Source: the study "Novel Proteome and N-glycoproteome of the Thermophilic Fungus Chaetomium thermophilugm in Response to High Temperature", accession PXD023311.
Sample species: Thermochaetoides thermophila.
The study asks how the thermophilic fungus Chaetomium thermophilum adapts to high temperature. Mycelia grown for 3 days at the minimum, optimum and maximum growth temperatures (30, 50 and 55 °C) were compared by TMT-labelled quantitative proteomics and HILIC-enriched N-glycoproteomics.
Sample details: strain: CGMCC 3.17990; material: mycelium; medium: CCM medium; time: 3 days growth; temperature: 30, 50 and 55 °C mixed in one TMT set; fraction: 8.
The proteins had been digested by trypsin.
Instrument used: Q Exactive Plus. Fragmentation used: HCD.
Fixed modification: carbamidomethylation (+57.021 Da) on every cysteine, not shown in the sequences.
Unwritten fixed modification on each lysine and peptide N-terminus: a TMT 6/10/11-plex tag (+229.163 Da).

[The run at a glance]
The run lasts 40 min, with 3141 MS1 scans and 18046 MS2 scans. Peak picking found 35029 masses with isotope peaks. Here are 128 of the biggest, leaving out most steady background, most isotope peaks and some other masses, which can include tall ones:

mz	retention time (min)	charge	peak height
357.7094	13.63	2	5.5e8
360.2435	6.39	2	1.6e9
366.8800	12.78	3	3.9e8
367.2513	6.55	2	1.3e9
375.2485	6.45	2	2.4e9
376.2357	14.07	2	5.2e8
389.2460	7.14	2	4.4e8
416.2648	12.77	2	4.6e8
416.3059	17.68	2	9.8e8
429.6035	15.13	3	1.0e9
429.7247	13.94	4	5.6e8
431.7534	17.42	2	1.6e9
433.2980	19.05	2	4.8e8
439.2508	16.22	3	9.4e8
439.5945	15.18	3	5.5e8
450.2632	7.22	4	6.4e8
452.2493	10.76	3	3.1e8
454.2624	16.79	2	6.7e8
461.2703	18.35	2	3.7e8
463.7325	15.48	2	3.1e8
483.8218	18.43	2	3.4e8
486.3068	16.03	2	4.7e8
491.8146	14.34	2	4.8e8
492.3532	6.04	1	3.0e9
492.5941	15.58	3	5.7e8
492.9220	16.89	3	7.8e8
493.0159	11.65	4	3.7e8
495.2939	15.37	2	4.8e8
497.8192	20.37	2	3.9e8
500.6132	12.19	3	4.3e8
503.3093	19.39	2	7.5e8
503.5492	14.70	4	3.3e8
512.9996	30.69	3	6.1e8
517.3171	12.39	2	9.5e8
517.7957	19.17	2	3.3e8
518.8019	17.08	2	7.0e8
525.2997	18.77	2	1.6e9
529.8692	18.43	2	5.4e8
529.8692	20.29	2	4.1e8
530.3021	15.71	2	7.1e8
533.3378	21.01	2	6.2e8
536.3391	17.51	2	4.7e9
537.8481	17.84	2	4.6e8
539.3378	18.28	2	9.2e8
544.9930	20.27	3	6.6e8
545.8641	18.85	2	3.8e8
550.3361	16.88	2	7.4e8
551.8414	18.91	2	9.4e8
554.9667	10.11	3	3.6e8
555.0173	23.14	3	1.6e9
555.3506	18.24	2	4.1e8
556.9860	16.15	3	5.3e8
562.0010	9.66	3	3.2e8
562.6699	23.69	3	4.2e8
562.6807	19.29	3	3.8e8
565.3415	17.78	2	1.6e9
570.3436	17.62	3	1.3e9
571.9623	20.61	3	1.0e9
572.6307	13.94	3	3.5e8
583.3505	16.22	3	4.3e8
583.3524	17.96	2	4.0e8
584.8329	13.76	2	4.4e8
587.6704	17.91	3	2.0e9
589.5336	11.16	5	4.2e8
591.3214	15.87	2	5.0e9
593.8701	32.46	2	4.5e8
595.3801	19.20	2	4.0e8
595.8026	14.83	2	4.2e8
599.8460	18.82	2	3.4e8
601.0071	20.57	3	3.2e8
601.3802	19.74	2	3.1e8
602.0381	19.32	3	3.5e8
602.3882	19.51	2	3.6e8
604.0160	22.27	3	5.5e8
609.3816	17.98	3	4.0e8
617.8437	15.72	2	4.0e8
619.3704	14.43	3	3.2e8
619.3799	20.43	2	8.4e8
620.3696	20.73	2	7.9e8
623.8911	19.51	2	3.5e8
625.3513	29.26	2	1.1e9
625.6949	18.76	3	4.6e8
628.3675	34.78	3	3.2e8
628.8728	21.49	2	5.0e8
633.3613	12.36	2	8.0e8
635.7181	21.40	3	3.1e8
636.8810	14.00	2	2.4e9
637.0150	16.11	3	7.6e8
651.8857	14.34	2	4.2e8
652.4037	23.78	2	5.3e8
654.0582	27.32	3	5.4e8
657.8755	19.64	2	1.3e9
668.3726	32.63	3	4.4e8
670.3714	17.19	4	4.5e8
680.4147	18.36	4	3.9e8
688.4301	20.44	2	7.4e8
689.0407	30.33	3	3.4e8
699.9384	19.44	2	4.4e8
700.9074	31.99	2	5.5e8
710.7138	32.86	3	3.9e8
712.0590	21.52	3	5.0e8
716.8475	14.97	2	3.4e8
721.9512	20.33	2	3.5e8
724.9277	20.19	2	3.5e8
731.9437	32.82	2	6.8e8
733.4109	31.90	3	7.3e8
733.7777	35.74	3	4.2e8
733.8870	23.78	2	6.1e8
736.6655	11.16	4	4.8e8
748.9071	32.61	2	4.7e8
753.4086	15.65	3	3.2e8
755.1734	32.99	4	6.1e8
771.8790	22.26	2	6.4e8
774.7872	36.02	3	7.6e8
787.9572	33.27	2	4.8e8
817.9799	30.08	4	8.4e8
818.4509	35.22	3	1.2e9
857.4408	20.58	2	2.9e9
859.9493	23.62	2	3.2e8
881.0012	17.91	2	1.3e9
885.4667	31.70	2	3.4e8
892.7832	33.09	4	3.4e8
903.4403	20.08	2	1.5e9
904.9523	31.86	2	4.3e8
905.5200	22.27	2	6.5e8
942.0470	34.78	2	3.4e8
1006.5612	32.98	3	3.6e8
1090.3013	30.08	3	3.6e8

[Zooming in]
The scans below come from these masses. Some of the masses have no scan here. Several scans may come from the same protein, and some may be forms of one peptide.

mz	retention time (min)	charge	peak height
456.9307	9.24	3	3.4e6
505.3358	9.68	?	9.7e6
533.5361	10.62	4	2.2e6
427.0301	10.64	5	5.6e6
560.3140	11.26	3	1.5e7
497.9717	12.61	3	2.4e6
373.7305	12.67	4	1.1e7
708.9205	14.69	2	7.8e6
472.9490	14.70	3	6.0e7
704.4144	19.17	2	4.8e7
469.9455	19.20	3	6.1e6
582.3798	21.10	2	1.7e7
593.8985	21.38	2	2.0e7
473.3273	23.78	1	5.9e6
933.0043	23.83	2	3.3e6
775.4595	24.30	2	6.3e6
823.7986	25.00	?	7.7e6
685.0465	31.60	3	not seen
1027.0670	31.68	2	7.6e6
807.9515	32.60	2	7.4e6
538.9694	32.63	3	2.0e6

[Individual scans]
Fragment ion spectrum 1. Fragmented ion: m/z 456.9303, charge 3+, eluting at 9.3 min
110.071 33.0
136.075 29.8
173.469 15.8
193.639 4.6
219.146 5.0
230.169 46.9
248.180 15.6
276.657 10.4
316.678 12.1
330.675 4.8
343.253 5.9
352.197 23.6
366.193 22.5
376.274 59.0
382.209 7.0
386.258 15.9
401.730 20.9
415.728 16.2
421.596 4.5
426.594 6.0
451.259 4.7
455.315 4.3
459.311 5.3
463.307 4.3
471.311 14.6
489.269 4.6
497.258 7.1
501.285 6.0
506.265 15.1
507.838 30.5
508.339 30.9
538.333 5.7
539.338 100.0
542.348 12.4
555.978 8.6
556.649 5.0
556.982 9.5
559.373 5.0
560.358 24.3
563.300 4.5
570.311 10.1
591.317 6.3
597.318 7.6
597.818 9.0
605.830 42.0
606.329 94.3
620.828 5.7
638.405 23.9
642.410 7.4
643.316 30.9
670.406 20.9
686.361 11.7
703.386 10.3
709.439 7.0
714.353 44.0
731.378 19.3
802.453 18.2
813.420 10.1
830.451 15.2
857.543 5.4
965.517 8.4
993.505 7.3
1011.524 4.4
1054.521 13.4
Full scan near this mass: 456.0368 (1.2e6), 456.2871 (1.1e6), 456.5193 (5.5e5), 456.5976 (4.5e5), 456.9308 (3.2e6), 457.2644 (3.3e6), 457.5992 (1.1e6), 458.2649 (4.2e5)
Peak assignments: 376.274 y1; 539.338 y2; 638.405 y3; 709.439 y4; 193.639 b1 2+; 330.675 b4 2+; 731.378 b5; 366.193 b5 2+; 830.451 b6; 415.728 b6 2+; 993.505 b7; 497.258 b7 2+; 643.316 b4-NH3; 714.353 b5-NH3; 813.420 b6-NH3; 703.386 a5; 802.453 a6; 965.517 a7; 451.259 prec-NH3 3+; 136.075 immonium Y; 230.169 tag ion
Peptide: RGCGAVYK
Confidence: near certain

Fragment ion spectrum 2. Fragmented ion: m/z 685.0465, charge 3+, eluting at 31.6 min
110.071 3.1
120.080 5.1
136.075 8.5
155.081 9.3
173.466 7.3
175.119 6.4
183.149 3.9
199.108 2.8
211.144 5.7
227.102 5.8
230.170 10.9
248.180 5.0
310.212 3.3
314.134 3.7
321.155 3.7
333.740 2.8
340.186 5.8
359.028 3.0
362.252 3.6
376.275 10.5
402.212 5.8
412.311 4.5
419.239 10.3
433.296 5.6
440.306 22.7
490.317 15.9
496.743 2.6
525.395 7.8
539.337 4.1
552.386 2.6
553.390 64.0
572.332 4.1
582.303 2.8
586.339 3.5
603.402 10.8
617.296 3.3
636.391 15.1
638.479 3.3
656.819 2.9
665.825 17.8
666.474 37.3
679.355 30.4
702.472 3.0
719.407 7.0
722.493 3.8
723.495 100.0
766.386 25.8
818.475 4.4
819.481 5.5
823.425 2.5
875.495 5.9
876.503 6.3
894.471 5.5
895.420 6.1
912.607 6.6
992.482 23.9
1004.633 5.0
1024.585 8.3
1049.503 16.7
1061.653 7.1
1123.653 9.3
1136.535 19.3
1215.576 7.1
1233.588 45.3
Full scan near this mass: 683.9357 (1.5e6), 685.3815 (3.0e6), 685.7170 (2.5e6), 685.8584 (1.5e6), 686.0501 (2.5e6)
Peak assignments: 175.119 y1; 419.239 y3; 582.303 y4; 679.355 y5; 766.386 y6; 992.482 y8; 496.743 y8 2+; 1049.503 y9; 1136.535 y10; 1233.588 y11; 617.296 y11 2+; 665.825 y12 2+; 440.306 b2; 553.390 b3; 666.474 b4; 723.495 b5; 1004.633 b8; 1061.653 b9; 402.212 y3-NH3; 1215.576 y11-H2O; 656.819 y12-H2O 2+; 412.311 a2; 525.395 a3; 638.479 a4; 155.081 int(GP); 199.108 int(PE-CO); 227.102 int(PE); 314.134 int(PES); 120.080 immonium F; 136.075 immonium Y; 230.170 tag ion
Peptide: PLLIGPPSGPESPYPFR
Confidence: near certain

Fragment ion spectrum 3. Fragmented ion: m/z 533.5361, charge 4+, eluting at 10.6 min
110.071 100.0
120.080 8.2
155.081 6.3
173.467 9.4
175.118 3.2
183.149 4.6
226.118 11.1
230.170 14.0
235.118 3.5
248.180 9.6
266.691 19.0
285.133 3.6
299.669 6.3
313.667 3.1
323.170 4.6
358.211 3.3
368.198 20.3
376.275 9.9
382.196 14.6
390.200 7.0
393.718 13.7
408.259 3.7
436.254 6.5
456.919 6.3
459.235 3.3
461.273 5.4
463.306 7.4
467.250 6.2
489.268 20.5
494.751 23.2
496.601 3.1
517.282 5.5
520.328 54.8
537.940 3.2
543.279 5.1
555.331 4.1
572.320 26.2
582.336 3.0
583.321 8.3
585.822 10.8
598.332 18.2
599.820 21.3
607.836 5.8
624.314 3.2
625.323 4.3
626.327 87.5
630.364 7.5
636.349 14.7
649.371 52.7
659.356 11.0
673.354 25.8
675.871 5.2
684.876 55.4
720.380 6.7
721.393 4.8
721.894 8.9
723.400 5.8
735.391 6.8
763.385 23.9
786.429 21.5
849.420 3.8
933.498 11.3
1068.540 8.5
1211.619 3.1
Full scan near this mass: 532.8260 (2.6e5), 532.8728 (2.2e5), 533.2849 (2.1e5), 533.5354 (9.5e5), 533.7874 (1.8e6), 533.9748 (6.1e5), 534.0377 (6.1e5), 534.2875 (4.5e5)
Peak assignments: 376.275 y1; 463.306 y2; 520.328 y3; 649.371 y4; 786.429 y5; 393.718 y5 2+; 933.498 y6; 467.250 y6 2+; 572.320 y8 2+; 607.836 y9 2+; 636.349 y10 2+; 684.876 y11 2+; 456.919 y11 3+; 390.200 b1; 489.268 b2; 626.327 b3; 313.667 b3 2+; 763.385 b4; 382.196 b4 2+; 459.235 b6 2+; 494.751 b7 2+; 543.279 b8 2+; 599.820 b9 2+; 673.354 b10 2+; 537.940 b12 3+; 675.871 y11-H2O 2+; 461.273 a2; 598.332 a3; 735.391 a4; 155.081 int(PG); 226.118 int(PGA); 235.118 int(HP); 285.133 int(FH); 323.170 int(PGAP); 358.211 int(PIF); 436.254 int(PGAPI); 583.321 int(PGAPIF); 624.314 int(PIFHE); 110.071 immonium H; 120.080 immonium F; 230.170 tag ion
Peptide: CVHHPGAPIFHEGSK
Confidence: near certain

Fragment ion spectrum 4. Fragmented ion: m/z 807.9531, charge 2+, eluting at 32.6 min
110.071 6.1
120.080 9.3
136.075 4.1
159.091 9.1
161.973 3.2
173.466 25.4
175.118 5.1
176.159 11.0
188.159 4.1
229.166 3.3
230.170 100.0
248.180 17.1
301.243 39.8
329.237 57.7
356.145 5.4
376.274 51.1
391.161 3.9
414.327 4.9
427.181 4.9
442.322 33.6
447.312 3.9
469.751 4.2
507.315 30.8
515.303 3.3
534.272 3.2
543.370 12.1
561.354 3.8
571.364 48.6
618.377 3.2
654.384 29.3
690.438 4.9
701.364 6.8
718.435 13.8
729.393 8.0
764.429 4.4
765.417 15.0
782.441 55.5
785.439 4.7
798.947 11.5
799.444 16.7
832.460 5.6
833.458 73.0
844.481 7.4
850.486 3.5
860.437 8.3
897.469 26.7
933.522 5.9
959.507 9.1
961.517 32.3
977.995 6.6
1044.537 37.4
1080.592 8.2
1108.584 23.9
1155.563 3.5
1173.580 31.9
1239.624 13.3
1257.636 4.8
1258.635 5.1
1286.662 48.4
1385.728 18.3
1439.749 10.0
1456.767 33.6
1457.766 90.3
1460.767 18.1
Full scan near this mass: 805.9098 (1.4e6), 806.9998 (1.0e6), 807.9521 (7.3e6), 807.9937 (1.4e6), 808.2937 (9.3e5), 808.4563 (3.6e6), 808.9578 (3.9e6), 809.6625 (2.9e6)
Peak assignments: 376.274 y1; 507.315 y2; 654.384 y3; 782.441 y4; 897.469 y5; 1044.537 y6; 1173.580 y7; 1286.662 y8; 329.237 b1; 442.322 b2; 571.364 b3; 718.435 b4; 833.458 b5; 961.517 b6; 1108.584 b7; 1239.624 b8; 764.429 y4-H2O; 765.417 y4-NH3; 1155.563 y7-H2O; 301.243 a1; 414.327 a2; 543.370 a3; 690.438 a4; 933.522 a6; 1080.592 a7; 798.947 prec-H2O 2+; 799.444 prec-NH3 2+; 391.161 int(FDQ); 120.080 immonium F; 230.170 tag ion
Peptide: VLEFDQFMK
Confidence: near certain

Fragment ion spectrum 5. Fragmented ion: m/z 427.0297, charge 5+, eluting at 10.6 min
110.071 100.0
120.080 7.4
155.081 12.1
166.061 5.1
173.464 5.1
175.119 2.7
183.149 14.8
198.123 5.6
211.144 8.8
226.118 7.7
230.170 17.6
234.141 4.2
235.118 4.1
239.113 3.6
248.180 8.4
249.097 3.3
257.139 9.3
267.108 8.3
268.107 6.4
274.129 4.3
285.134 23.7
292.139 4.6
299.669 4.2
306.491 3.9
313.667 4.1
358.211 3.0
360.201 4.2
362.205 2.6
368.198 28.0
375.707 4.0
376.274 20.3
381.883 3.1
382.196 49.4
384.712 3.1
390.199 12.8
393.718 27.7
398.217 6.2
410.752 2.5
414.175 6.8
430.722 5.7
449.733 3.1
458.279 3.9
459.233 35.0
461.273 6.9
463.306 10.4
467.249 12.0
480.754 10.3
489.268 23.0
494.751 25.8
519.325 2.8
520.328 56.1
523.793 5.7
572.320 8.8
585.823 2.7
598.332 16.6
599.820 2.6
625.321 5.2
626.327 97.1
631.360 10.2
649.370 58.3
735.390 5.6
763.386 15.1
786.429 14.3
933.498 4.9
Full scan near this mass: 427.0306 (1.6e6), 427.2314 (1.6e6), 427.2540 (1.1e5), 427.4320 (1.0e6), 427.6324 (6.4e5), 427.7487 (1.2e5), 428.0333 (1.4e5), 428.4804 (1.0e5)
The same neutral mass as scan 3, at another charge and at about the same time. The peaks in common include that scan's y2, y3, y4, y5, y5 2+, y6, y6 2+ and y8 2+.
Peak assignments: 376.274 y1; 463.306 y2; 520.328 y3; 649.370 y4; 786.429 y5; 393.718 y5 2+; 933.498 y6; 467.249 y6 2+; 523.793 y7 2+; 572.320 y8 2+; 381.883 y8 3+; 390.199 b1; 489.268 b2; 626.327 b3; 313.667 b3 2+; 763.386 b4; 382.196 b4 2+; 430.722 b5 2+; 459.233 b6 2+; 306.491 b6 3+; 494.751 b7 2+; 599.820 b9 2+; 631.360 y4-H2O; 384.712 y5-H2O 2+; 362.205 a1; 461.273 a2; 598.332 a3; 735.390 a4; 155.081 int(PG); 183.149 int(PI-CO); 211.144 int(PI); 226.118 int(PGA); 235.118 int(HP); 239.113 int(HE-CO); 249.097 int(HE-H2O); 257.139 int(FH-CO); 267.108 int(HE); 285.134 int(FH); 292.139 int(HPG); 358.211 int(PIF); 398.217 int(IFH); 414.175 int(FHE); 110.071 immonium H; 120.080 immonium F; 230.170 tag ion
Peptide: CVHHPGAPIFHEGSK
Confidence: near certain

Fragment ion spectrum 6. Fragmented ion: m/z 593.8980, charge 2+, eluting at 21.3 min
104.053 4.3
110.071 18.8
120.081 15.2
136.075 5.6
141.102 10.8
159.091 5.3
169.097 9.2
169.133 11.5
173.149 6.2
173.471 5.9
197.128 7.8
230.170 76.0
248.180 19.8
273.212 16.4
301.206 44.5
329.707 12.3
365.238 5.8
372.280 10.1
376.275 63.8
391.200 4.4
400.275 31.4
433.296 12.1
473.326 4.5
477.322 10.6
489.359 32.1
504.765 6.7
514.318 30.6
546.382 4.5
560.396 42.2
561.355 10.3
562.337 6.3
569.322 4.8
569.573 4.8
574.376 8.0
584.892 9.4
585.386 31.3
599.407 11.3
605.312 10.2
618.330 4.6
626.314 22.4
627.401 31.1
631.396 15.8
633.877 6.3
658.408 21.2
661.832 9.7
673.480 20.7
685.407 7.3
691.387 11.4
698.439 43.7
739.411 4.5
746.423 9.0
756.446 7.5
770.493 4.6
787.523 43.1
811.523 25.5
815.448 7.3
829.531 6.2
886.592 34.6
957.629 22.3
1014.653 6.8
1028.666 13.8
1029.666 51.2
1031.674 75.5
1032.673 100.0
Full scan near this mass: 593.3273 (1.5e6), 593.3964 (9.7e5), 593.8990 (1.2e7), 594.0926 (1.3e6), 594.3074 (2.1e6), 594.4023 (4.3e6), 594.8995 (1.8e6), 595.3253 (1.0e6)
Peak assignments: 376.275 y1; 489.359 y2; 560.396 y3; 673.480 y4; 787.523 y5; 886.592 y6; 301.206 b1; 400.275 b2; 514.318 b3; 627.401 b4; 698.439 b5; 811.523 b6; 770.493 y5-NH3; 273.212 a1; 372.280 a2; 599.407 a4; 584.892 prec-H2O 2+; 585.386 prec-NH3 2+; 230.170 tag ion
Peptide: AVNLALK
Confidence: near certain

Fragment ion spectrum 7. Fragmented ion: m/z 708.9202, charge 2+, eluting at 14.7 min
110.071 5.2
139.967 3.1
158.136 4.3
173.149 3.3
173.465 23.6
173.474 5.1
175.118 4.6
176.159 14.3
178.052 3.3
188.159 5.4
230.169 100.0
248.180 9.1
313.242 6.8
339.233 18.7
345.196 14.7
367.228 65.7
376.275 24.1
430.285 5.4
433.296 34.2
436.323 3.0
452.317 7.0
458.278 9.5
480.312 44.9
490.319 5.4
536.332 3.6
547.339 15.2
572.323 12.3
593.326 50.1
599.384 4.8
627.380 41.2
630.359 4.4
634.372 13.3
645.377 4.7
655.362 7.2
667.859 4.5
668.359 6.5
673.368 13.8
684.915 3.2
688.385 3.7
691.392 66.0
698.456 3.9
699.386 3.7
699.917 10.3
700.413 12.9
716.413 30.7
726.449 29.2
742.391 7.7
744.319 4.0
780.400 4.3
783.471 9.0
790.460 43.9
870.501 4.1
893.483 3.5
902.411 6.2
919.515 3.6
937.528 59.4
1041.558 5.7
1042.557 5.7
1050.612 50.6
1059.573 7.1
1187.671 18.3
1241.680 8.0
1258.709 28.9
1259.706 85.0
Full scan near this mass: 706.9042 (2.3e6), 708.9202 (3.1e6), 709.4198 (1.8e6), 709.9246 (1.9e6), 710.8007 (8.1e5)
Peak assignments: 376.275 y1; 490.319 y2; 547.339 y3; 634.372 y4; 691.392 y5; 790.460 y6; 937.528 y7; 1050.612 y8; 367.228 b1; 480.312 b2; 627.380 b3; 726.449 b4; 783.471 b5; 870.501 b6; 1041.558 b8; 919.515 y7-H2O; 339.233 a1; 452.317 a2; 599.384 a3; 698.456 a4; 699.917 prec-H2O 2+; 700.413 prec-NH3 2+; 110.071 immonium H; 230.169 tag ion; 1042.557 b8 13C
Peptide: HLFVGSGNK
Confidence: near certain

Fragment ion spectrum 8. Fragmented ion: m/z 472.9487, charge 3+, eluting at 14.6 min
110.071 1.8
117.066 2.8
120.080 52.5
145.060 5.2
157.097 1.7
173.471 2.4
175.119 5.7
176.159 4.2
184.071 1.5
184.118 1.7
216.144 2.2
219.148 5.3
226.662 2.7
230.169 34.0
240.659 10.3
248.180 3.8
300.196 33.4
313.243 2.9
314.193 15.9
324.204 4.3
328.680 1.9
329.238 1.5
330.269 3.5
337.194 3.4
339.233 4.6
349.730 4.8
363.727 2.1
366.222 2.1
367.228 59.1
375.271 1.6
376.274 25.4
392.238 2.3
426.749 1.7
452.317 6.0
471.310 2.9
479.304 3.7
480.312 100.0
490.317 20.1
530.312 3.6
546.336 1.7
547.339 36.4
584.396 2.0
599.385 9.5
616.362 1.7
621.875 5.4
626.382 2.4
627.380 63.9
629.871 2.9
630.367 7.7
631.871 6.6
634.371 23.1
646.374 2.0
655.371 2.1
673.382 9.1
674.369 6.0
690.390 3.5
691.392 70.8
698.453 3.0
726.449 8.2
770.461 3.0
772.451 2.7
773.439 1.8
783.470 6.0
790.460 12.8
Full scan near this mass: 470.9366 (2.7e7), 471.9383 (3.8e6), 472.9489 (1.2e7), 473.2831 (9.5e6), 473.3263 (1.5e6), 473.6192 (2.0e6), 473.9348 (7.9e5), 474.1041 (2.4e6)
Same neutral mass as scan 7, at another charge and at about the same time. The peaks in common include scan 7's b4, b5, y1, y2, y3, y4, y5 and y6.
Peak assignments: 376.274 y1; 490.317 y2; 547.339 y3; 634.371 y4; 691.392 y5; 790.460 y6; 367.228 b1; 184.118 b1 2+; 480.312 b2; 240.659 b2 2+; 627.380 b3; 314.193 b3 2+; 726.449 b4; 363.727 b4 2+; 783.470 b5; 392.238 b5 2+; 530.312 y3-NH3; 616.362 y4-H2O; 673.382 y5-H2O; 674.369 y5-NH3; 337.194 y5-H2O 2+; 772.451 y6-H2O; 773.439 y6-NH3; 426.749 b6-H2O 2+; 339.233 a1; 452.317 a2; 599.385 a3; 698.453 a4; 117.066 int(GS-CO); 145.060 int(GS); 157.097 int(VG); 110.071 immonium H; 120.080 immonium F; 230.169 tag ion
Peptide: HLFVGSGNK
Confidence: near certain

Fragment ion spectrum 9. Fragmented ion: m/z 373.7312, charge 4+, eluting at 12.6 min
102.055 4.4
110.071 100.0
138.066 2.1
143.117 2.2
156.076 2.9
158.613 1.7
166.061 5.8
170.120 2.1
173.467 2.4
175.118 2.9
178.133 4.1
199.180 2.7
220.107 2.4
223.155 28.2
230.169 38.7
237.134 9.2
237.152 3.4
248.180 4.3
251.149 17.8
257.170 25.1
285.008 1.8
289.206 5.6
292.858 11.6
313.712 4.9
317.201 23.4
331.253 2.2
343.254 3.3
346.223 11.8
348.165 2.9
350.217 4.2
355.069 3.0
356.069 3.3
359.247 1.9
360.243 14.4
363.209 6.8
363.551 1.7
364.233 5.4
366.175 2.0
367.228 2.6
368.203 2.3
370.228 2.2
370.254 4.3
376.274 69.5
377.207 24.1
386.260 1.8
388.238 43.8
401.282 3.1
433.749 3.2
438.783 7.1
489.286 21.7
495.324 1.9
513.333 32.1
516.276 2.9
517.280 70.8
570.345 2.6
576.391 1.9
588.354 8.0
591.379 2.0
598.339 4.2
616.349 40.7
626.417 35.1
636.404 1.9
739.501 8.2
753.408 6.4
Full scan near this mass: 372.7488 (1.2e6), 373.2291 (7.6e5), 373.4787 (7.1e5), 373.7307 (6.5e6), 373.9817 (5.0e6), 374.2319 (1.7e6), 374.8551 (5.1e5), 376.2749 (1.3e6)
Peak assignments: 376.274 y1; 513.333 y2; 257.170 y2 2+; 626.417 y3; 313.712 y3 2+; 739.501 y4; 370.254 y4 2+; 438.783 y5 2+; 292.858 y5 3+; 588.354 y8 2+; 317.201 b1; 388.238 b2; 517.280 b3; 616.349 b4; 753.408 b5; 377.207 b5 2+; 433.749 b6 2+; 359.247 y1-NH3; 495.324 y2-H2O; 370.228 b2-H2O; 598.339 b4-H2O; 368.203 b5-H2O 2+; 289.206 a1; 360.243 a2; 489.286 a3; 223.155 int(HI-CO); 237.134 int(VH); 251.149 int(HI); 348.165 int(EVH-H2O); 350.217 int(VHI); 364.233 int(HIL); 366.175 int(EVH); 102.055 immonium E; 110.071 immonium H; 230.169 tag ion
Peptide: SAEVHILHK
Confidence: near certain

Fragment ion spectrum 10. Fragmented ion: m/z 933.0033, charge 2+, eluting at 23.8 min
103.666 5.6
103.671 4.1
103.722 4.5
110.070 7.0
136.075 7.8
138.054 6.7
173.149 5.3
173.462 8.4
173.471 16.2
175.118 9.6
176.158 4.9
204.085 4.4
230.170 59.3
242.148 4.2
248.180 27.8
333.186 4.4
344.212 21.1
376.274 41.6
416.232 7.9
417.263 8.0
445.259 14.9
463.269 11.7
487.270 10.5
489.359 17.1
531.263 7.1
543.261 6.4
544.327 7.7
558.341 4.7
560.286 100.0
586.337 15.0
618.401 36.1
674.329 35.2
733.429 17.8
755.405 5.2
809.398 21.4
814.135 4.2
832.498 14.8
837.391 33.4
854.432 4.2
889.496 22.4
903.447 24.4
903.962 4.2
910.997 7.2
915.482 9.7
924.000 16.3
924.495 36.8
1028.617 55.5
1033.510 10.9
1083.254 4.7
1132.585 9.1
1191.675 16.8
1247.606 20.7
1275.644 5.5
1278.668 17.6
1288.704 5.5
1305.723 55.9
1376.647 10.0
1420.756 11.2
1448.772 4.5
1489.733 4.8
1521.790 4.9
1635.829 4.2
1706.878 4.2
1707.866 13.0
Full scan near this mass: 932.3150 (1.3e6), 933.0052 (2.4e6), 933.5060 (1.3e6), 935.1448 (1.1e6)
Peak assignments: 376.274 y1; 489.359 y2; 618.401 y3; 733.429 y4; 832.498 y5; 1028.617 y7; 1191.675 y8; 1305.723 y9; 1420.756 y10; 1521.790 y11; 344.212 b1; 445.259 b2; 560.286 b3; 674.329 b4; 837.391 b5; 1033.510 b7; 1132.585 b8; 1247.606 b9; 1376.647 b10; 1489.733 b11; 1288.704 y9-NH3; 543.261 b3-NH3; 417.263 a2; 809.398 a5; 924.000 prec-H2O 2+; 924.495 prec-NH3 2+; 136.075 immonium Y; 230.170 tag ion
Peptide: NTN(deam)NYPVVDELK
Confidence: near certain

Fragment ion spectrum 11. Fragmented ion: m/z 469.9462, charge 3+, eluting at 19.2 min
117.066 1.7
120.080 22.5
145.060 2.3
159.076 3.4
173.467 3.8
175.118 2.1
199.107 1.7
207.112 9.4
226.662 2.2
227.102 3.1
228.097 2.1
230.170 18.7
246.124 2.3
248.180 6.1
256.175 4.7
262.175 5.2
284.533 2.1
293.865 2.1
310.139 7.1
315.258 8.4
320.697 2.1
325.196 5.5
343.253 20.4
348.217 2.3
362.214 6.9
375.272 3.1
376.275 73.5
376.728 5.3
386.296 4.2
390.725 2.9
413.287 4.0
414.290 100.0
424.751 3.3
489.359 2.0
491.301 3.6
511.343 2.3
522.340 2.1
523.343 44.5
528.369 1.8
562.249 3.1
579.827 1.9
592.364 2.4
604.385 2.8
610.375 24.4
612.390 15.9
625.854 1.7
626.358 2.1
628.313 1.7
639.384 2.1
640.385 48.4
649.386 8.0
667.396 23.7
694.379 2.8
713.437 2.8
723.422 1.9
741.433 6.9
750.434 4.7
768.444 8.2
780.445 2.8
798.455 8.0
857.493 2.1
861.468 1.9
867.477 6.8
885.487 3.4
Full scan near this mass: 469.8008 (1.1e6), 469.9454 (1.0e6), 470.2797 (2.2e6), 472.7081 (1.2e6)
Peak assignments: 376.275 y1; 523.343 y2; 262.175 y2 2+; 610.375 y3; 667.396 y4; 768.444 y5; 343.253 b1; 414.290 b2; 511.343 b3; 640.385 b4; 741.433 b5; 798.455 b6; 885.487 b7; 592.364 y3-H2O; 649.386 y4-H2O; 325.196 y4-H2O 2+; 750.434 y5-H2O; 723.422 b5-H2O; 780.445 b6-H2O; 867.477 b7-H2O; 315.258 a1; 386.296 a2; 612.390 a4; 713.437 a5; 857.493 a7; 117.066 int(GS-CO); 145.060 int(GS); 159.076 int(TG); 199.107 int(PE-CO); 227.102 int(PE); 120.080 immonium F; 230.170 tag ion
Peptide: IAPETGSFK
Confidence: near certain

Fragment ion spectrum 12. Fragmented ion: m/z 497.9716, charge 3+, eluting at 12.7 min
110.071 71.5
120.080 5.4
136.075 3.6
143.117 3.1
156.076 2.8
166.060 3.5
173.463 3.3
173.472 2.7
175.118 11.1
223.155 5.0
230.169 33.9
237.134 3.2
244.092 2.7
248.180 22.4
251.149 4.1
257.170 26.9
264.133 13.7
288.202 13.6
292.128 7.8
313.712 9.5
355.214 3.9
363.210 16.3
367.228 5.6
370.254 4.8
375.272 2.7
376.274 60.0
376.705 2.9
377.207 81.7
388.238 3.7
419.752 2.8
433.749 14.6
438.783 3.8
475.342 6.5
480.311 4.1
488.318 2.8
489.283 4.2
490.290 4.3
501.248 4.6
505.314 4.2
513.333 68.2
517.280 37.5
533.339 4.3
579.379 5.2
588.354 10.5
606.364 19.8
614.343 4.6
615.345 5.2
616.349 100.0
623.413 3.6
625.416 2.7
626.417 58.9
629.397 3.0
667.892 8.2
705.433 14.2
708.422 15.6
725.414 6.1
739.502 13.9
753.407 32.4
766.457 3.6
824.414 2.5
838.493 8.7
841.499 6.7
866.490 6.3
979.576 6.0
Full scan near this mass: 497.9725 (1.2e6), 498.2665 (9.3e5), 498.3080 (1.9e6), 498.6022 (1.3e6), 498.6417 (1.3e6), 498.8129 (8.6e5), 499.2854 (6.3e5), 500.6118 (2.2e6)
The same neutral mass as scan 9, at another charge and at about the same time. Recurring here: that scan's y2, y2 2+, y3, y3 2+, y4, y4 2+, y5 2+ and y8 2+.
Peak assignments: 376.274 y1; 513.333 y2; 257.170 y2 2+; 626.417 y3; 313.712 y3 2+; 739.502 y4; 370.254 y4 2+; 438.783 y5 2+; 488.318 y6 2+; 588.354 y8 2+; 388.238 b2; 517.280 b3; 616.349 b4; 753.407 b5; 377.207 b5 2+; 866.490 b6; 433.749 b6 2+; 979.576 b7; 490.290 b7 2+; 489.283 a3; 725.414 a5; 838.493 a6; 223.155 int(HI-CO); 237.134 int(VH); 251.149 int(HI); 110.071 immonium H; 230.169 tag ion
Peptide: SAEVHILHK
Confidence: near certain

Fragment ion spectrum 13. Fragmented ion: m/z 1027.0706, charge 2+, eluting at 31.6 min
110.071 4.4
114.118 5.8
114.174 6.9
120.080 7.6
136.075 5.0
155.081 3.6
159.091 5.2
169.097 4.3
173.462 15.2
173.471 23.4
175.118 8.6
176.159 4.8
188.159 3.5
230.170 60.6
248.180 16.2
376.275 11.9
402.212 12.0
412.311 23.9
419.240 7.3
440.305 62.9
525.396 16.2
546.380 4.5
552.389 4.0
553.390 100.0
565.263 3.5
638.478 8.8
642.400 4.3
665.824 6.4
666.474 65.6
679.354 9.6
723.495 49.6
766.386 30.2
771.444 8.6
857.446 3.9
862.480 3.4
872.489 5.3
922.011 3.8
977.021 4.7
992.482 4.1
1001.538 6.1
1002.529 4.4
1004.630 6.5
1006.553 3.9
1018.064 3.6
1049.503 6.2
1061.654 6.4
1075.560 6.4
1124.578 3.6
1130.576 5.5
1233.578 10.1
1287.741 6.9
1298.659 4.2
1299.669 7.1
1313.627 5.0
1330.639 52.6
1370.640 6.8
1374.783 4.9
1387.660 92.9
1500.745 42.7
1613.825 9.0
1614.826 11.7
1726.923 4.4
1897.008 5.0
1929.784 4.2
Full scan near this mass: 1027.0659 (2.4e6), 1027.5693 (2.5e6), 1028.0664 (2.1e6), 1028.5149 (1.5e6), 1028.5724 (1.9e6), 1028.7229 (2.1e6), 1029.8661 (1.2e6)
The same neutral mass as scan 2, in a different charge state and at about the same time. Recurring here: scan 2's y1, y3, y5, y6, y8, y9, y11 and y12 2+.
Peak assignments: 175.118 y1; 419.240 y3; 679.354 y5; 766.386 y6; 992.482 y8; 1049.503 y9; 1233.578 y11; 1330.639 y12; 665.824 y12 2+; 1387.660 y13; 1500.745 y14; 1613.825 y15; 1726.923 y16; 440.305 b2; 553.390 b3; 666.474 b4; 723.495 b5; 1004.630 b8; 1061.654 b9; 1287.741 b11; 1374.783 b12; 402.212 y3-NH3; 1370.640 y13-NH3; 412.311 a2; 525.396 a3; 638.478 a4; 1018.064 prec-H2O 2+; 155.081 int(GP); 565.263 int(PPSGPE); 120.080 immonium F; 136.075 immonium Y; 230.170 tag ion; 1614.826 y15 13C
Peptide: PLLIGPPSGPESPYPFR
Confidence: near certain

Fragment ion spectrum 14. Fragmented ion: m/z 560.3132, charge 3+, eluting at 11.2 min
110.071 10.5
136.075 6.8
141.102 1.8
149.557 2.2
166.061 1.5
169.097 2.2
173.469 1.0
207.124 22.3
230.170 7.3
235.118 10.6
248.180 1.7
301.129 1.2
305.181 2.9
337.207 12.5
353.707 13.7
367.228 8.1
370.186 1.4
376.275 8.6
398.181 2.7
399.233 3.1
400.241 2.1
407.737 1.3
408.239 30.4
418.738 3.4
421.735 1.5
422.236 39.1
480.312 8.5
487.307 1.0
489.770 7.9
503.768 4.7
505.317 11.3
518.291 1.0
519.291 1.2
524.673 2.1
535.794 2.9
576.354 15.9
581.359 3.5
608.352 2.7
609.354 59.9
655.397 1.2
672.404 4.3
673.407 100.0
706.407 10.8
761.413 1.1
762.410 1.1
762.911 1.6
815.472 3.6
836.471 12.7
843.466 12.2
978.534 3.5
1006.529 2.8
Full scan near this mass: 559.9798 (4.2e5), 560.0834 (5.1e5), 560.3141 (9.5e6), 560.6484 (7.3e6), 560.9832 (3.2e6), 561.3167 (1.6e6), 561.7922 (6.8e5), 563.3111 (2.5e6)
Peak assignments: 376.275 y1; 505.317 y2; 576.354 y3; 673.407 y4; 337.207 y4 2+; 836.471 y5; 418.738 y5 2+; 535.794 y7 2+; 367.228 b1; 480.312 b2; 609.354 b3; 305.181 b3 2+; 706.407 b4; 353.707 b4 2+; 843.466 b5; 422.236 b5 2+; 1006.529 b6; 503.768 b6 2+; 487.307 y2-H2O; 655.397 y4-H2O; 581.359 a3; 815.472 a5; 978.534 a6; 141.102 int(PA-CO); 169.097 int(PA); 207.124 int(PH-CO); 235.118 int(PH); 301.129 int(HY); 398.181 int(PHY); 110.071 immonium H; 136.075 immonium Y; 230.170 tag ion
Peptide: HLEPHYPAEK
Confidence: near certain

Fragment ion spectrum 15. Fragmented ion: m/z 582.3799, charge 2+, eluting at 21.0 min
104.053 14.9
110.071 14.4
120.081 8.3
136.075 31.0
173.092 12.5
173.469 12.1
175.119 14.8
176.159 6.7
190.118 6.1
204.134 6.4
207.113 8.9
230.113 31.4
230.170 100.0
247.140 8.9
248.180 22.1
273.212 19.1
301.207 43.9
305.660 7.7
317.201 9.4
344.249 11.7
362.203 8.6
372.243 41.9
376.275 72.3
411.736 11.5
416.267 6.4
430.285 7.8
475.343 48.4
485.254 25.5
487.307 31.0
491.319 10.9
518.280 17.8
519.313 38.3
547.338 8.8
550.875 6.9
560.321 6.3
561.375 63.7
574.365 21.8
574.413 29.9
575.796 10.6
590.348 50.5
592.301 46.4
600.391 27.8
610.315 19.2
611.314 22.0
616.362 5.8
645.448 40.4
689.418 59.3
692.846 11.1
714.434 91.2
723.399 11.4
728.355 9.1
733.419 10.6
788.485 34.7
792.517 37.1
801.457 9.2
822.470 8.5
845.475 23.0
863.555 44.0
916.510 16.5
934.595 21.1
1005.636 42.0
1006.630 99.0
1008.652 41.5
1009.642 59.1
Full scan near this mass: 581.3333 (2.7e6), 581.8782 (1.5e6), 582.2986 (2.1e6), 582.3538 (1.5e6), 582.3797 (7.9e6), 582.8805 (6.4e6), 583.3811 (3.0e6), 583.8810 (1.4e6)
Peak assignments: 376.275 y1; 475.343 y2; 574.413 y3; 645.448 y4; 792.517 y5; 863.555 y6; 301.207 b1; 372.243 b2; 519.313 b3; 590.348 b4; 689.418 b5; 788.485 b6; 273.212 a1; 344.249 a2; 491.319 a3; 120.081 immonium F; 230.170 tag ion
Peptide: AAFAVVK
Confidence: near certain

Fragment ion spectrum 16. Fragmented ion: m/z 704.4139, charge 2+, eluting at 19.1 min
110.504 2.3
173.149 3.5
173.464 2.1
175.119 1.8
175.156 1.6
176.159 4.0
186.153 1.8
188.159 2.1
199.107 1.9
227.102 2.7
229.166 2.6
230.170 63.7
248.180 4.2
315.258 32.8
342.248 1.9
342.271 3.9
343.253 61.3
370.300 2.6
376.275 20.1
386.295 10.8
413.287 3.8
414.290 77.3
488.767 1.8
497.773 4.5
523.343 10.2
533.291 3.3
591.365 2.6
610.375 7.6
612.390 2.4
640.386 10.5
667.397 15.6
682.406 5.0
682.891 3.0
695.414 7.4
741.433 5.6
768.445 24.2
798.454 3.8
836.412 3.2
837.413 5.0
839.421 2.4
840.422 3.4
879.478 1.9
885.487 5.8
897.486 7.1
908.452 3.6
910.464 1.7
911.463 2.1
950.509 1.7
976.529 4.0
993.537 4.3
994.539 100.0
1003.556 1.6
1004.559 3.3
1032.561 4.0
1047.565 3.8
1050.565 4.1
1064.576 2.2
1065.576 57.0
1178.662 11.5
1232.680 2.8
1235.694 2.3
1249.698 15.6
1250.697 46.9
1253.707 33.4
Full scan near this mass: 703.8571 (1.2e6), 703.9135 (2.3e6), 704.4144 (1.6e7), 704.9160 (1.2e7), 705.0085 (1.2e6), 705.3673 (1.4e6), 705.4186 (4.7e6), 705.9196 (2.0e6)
Same neutral mass as scan 11, at another charge and at about the same time. The peaks in common include scan 11's b5, b6, b7, y1, y2, y3, y4 and y5.
Peak assignments: 376.275 y1; 523.343 y2; 610.375 y3; 667.397 y4; 768.445 y5; 897.486 y6; 994.539 y7; 497.773 y7 2+; 1065.576 y8; 533.291 y8 2+; 343.253 b1; 414.290 b2; 640.386 b4; 741.433 b5; 798.454 b6; 885.487 b7; 1032.561 b8; 879.478 y6-H2O; 976.529 y7-H2O; 488.767 y7-H2O 2+; 1047.565 y8-H2O; 315.258 a1; 386.295 a2; 612.390 a4; 1004.559 a8; 695.414 prec-H2O 2+; 199.107 int(PE-CO); 227.102 int(PE); 230.170 tag ion
Peptide: IAPETGSFK
Confidence: near certain

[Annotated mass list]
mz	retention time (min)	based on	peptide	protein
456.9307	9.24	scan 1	RGCGAVYK	Uncharacterized protein (G0SEX8)
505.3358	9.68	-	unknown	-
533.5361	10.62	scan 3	CVHHPGAPIFHEGSK	Uncharacterized protein (G0SEX8)
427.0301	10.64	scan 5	CVHHPGAPIFHEGSK	Uncharacterized protein (G0SEX8)
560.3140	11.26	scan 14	HLEPHYPAEK	2-methylcitrate dehydratase-like protein (G0S1D1)
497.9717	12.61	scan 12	SAEVHILHK	Riboflavin kinase (G0SA87)
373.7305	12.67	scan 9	SAEVHILHK	Riboflavin kinase (G0SA87)
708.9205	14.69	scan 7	HLFVGSGNK	Uncharacterized protein (G0SEX8)
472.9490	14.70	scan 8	HLFVGSGNK	Uncharacterized protein (G0SEX8)
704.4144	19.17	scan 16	IAPETGSFK	alpha-glucosidase (G0SG42)
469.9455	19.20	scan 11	IAPETGSFK	alpha-glucosidase (G0SG42)
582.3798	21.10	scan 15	AAFAVVK	alpha-glucosidase (G0SG42)
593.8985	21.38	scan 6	AVNLALK	2-methylcitrate dehydratase-like protein (G0S1D1)
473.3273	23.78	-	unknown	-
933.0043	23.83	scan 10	NTN(deam)NYPVVDELK	alpha-glucosidase (G0SG42)
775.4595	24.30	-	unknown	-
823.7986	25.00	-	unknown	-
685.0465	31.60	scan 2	PLLIGPPSGPESPYPFR	Riboflavin kinase (G0SA87)
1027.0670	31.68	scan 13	PLLIGPPSGPESPYPFR	Riboflavin kinase (G0SA87)
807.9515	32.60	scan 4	VLEFDQFMK	Uncharacterized protein (G0SEX8)
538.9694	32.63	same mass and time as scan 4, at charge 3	VLEFDQFMK	Uncharacterized protein (G0SEX8)

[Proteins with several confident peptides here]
- Scans 1, 3, 4, 5, 7 and 8: 4 peptides of Uncharacterized protein (CTHT_0060070, G0SEX8, Chaetomium thermophilum). These scans cover residues 150-157, 167-181, 190-198 and 208-216 of its 339 residues.
- Scans 2, 9, 12 and 13: 2 peptides of Riboflavin kinase (CTHT_0041380, G0SA87, Chaetomium thermophilum). These scans cover residues 7-23 and 110-118 of its 230 residues.
- Scans 6 and 14: 2 peptides of 2-methylcitrate dehydratase-like protein (CTHT_0013170, G0S1D1, Chaetomium thermophilum). These scans cover residues 305-311 and 522-531 of its 566 residues.
- Scans 10, 11, 15 and 16: 3 peptides of alpha-glucosidase (CTHT_0064960, G0SG42, Chaetomium thermophilum). These scans cover residues 67-75, 487-498 and 956-962 of its 977 residues.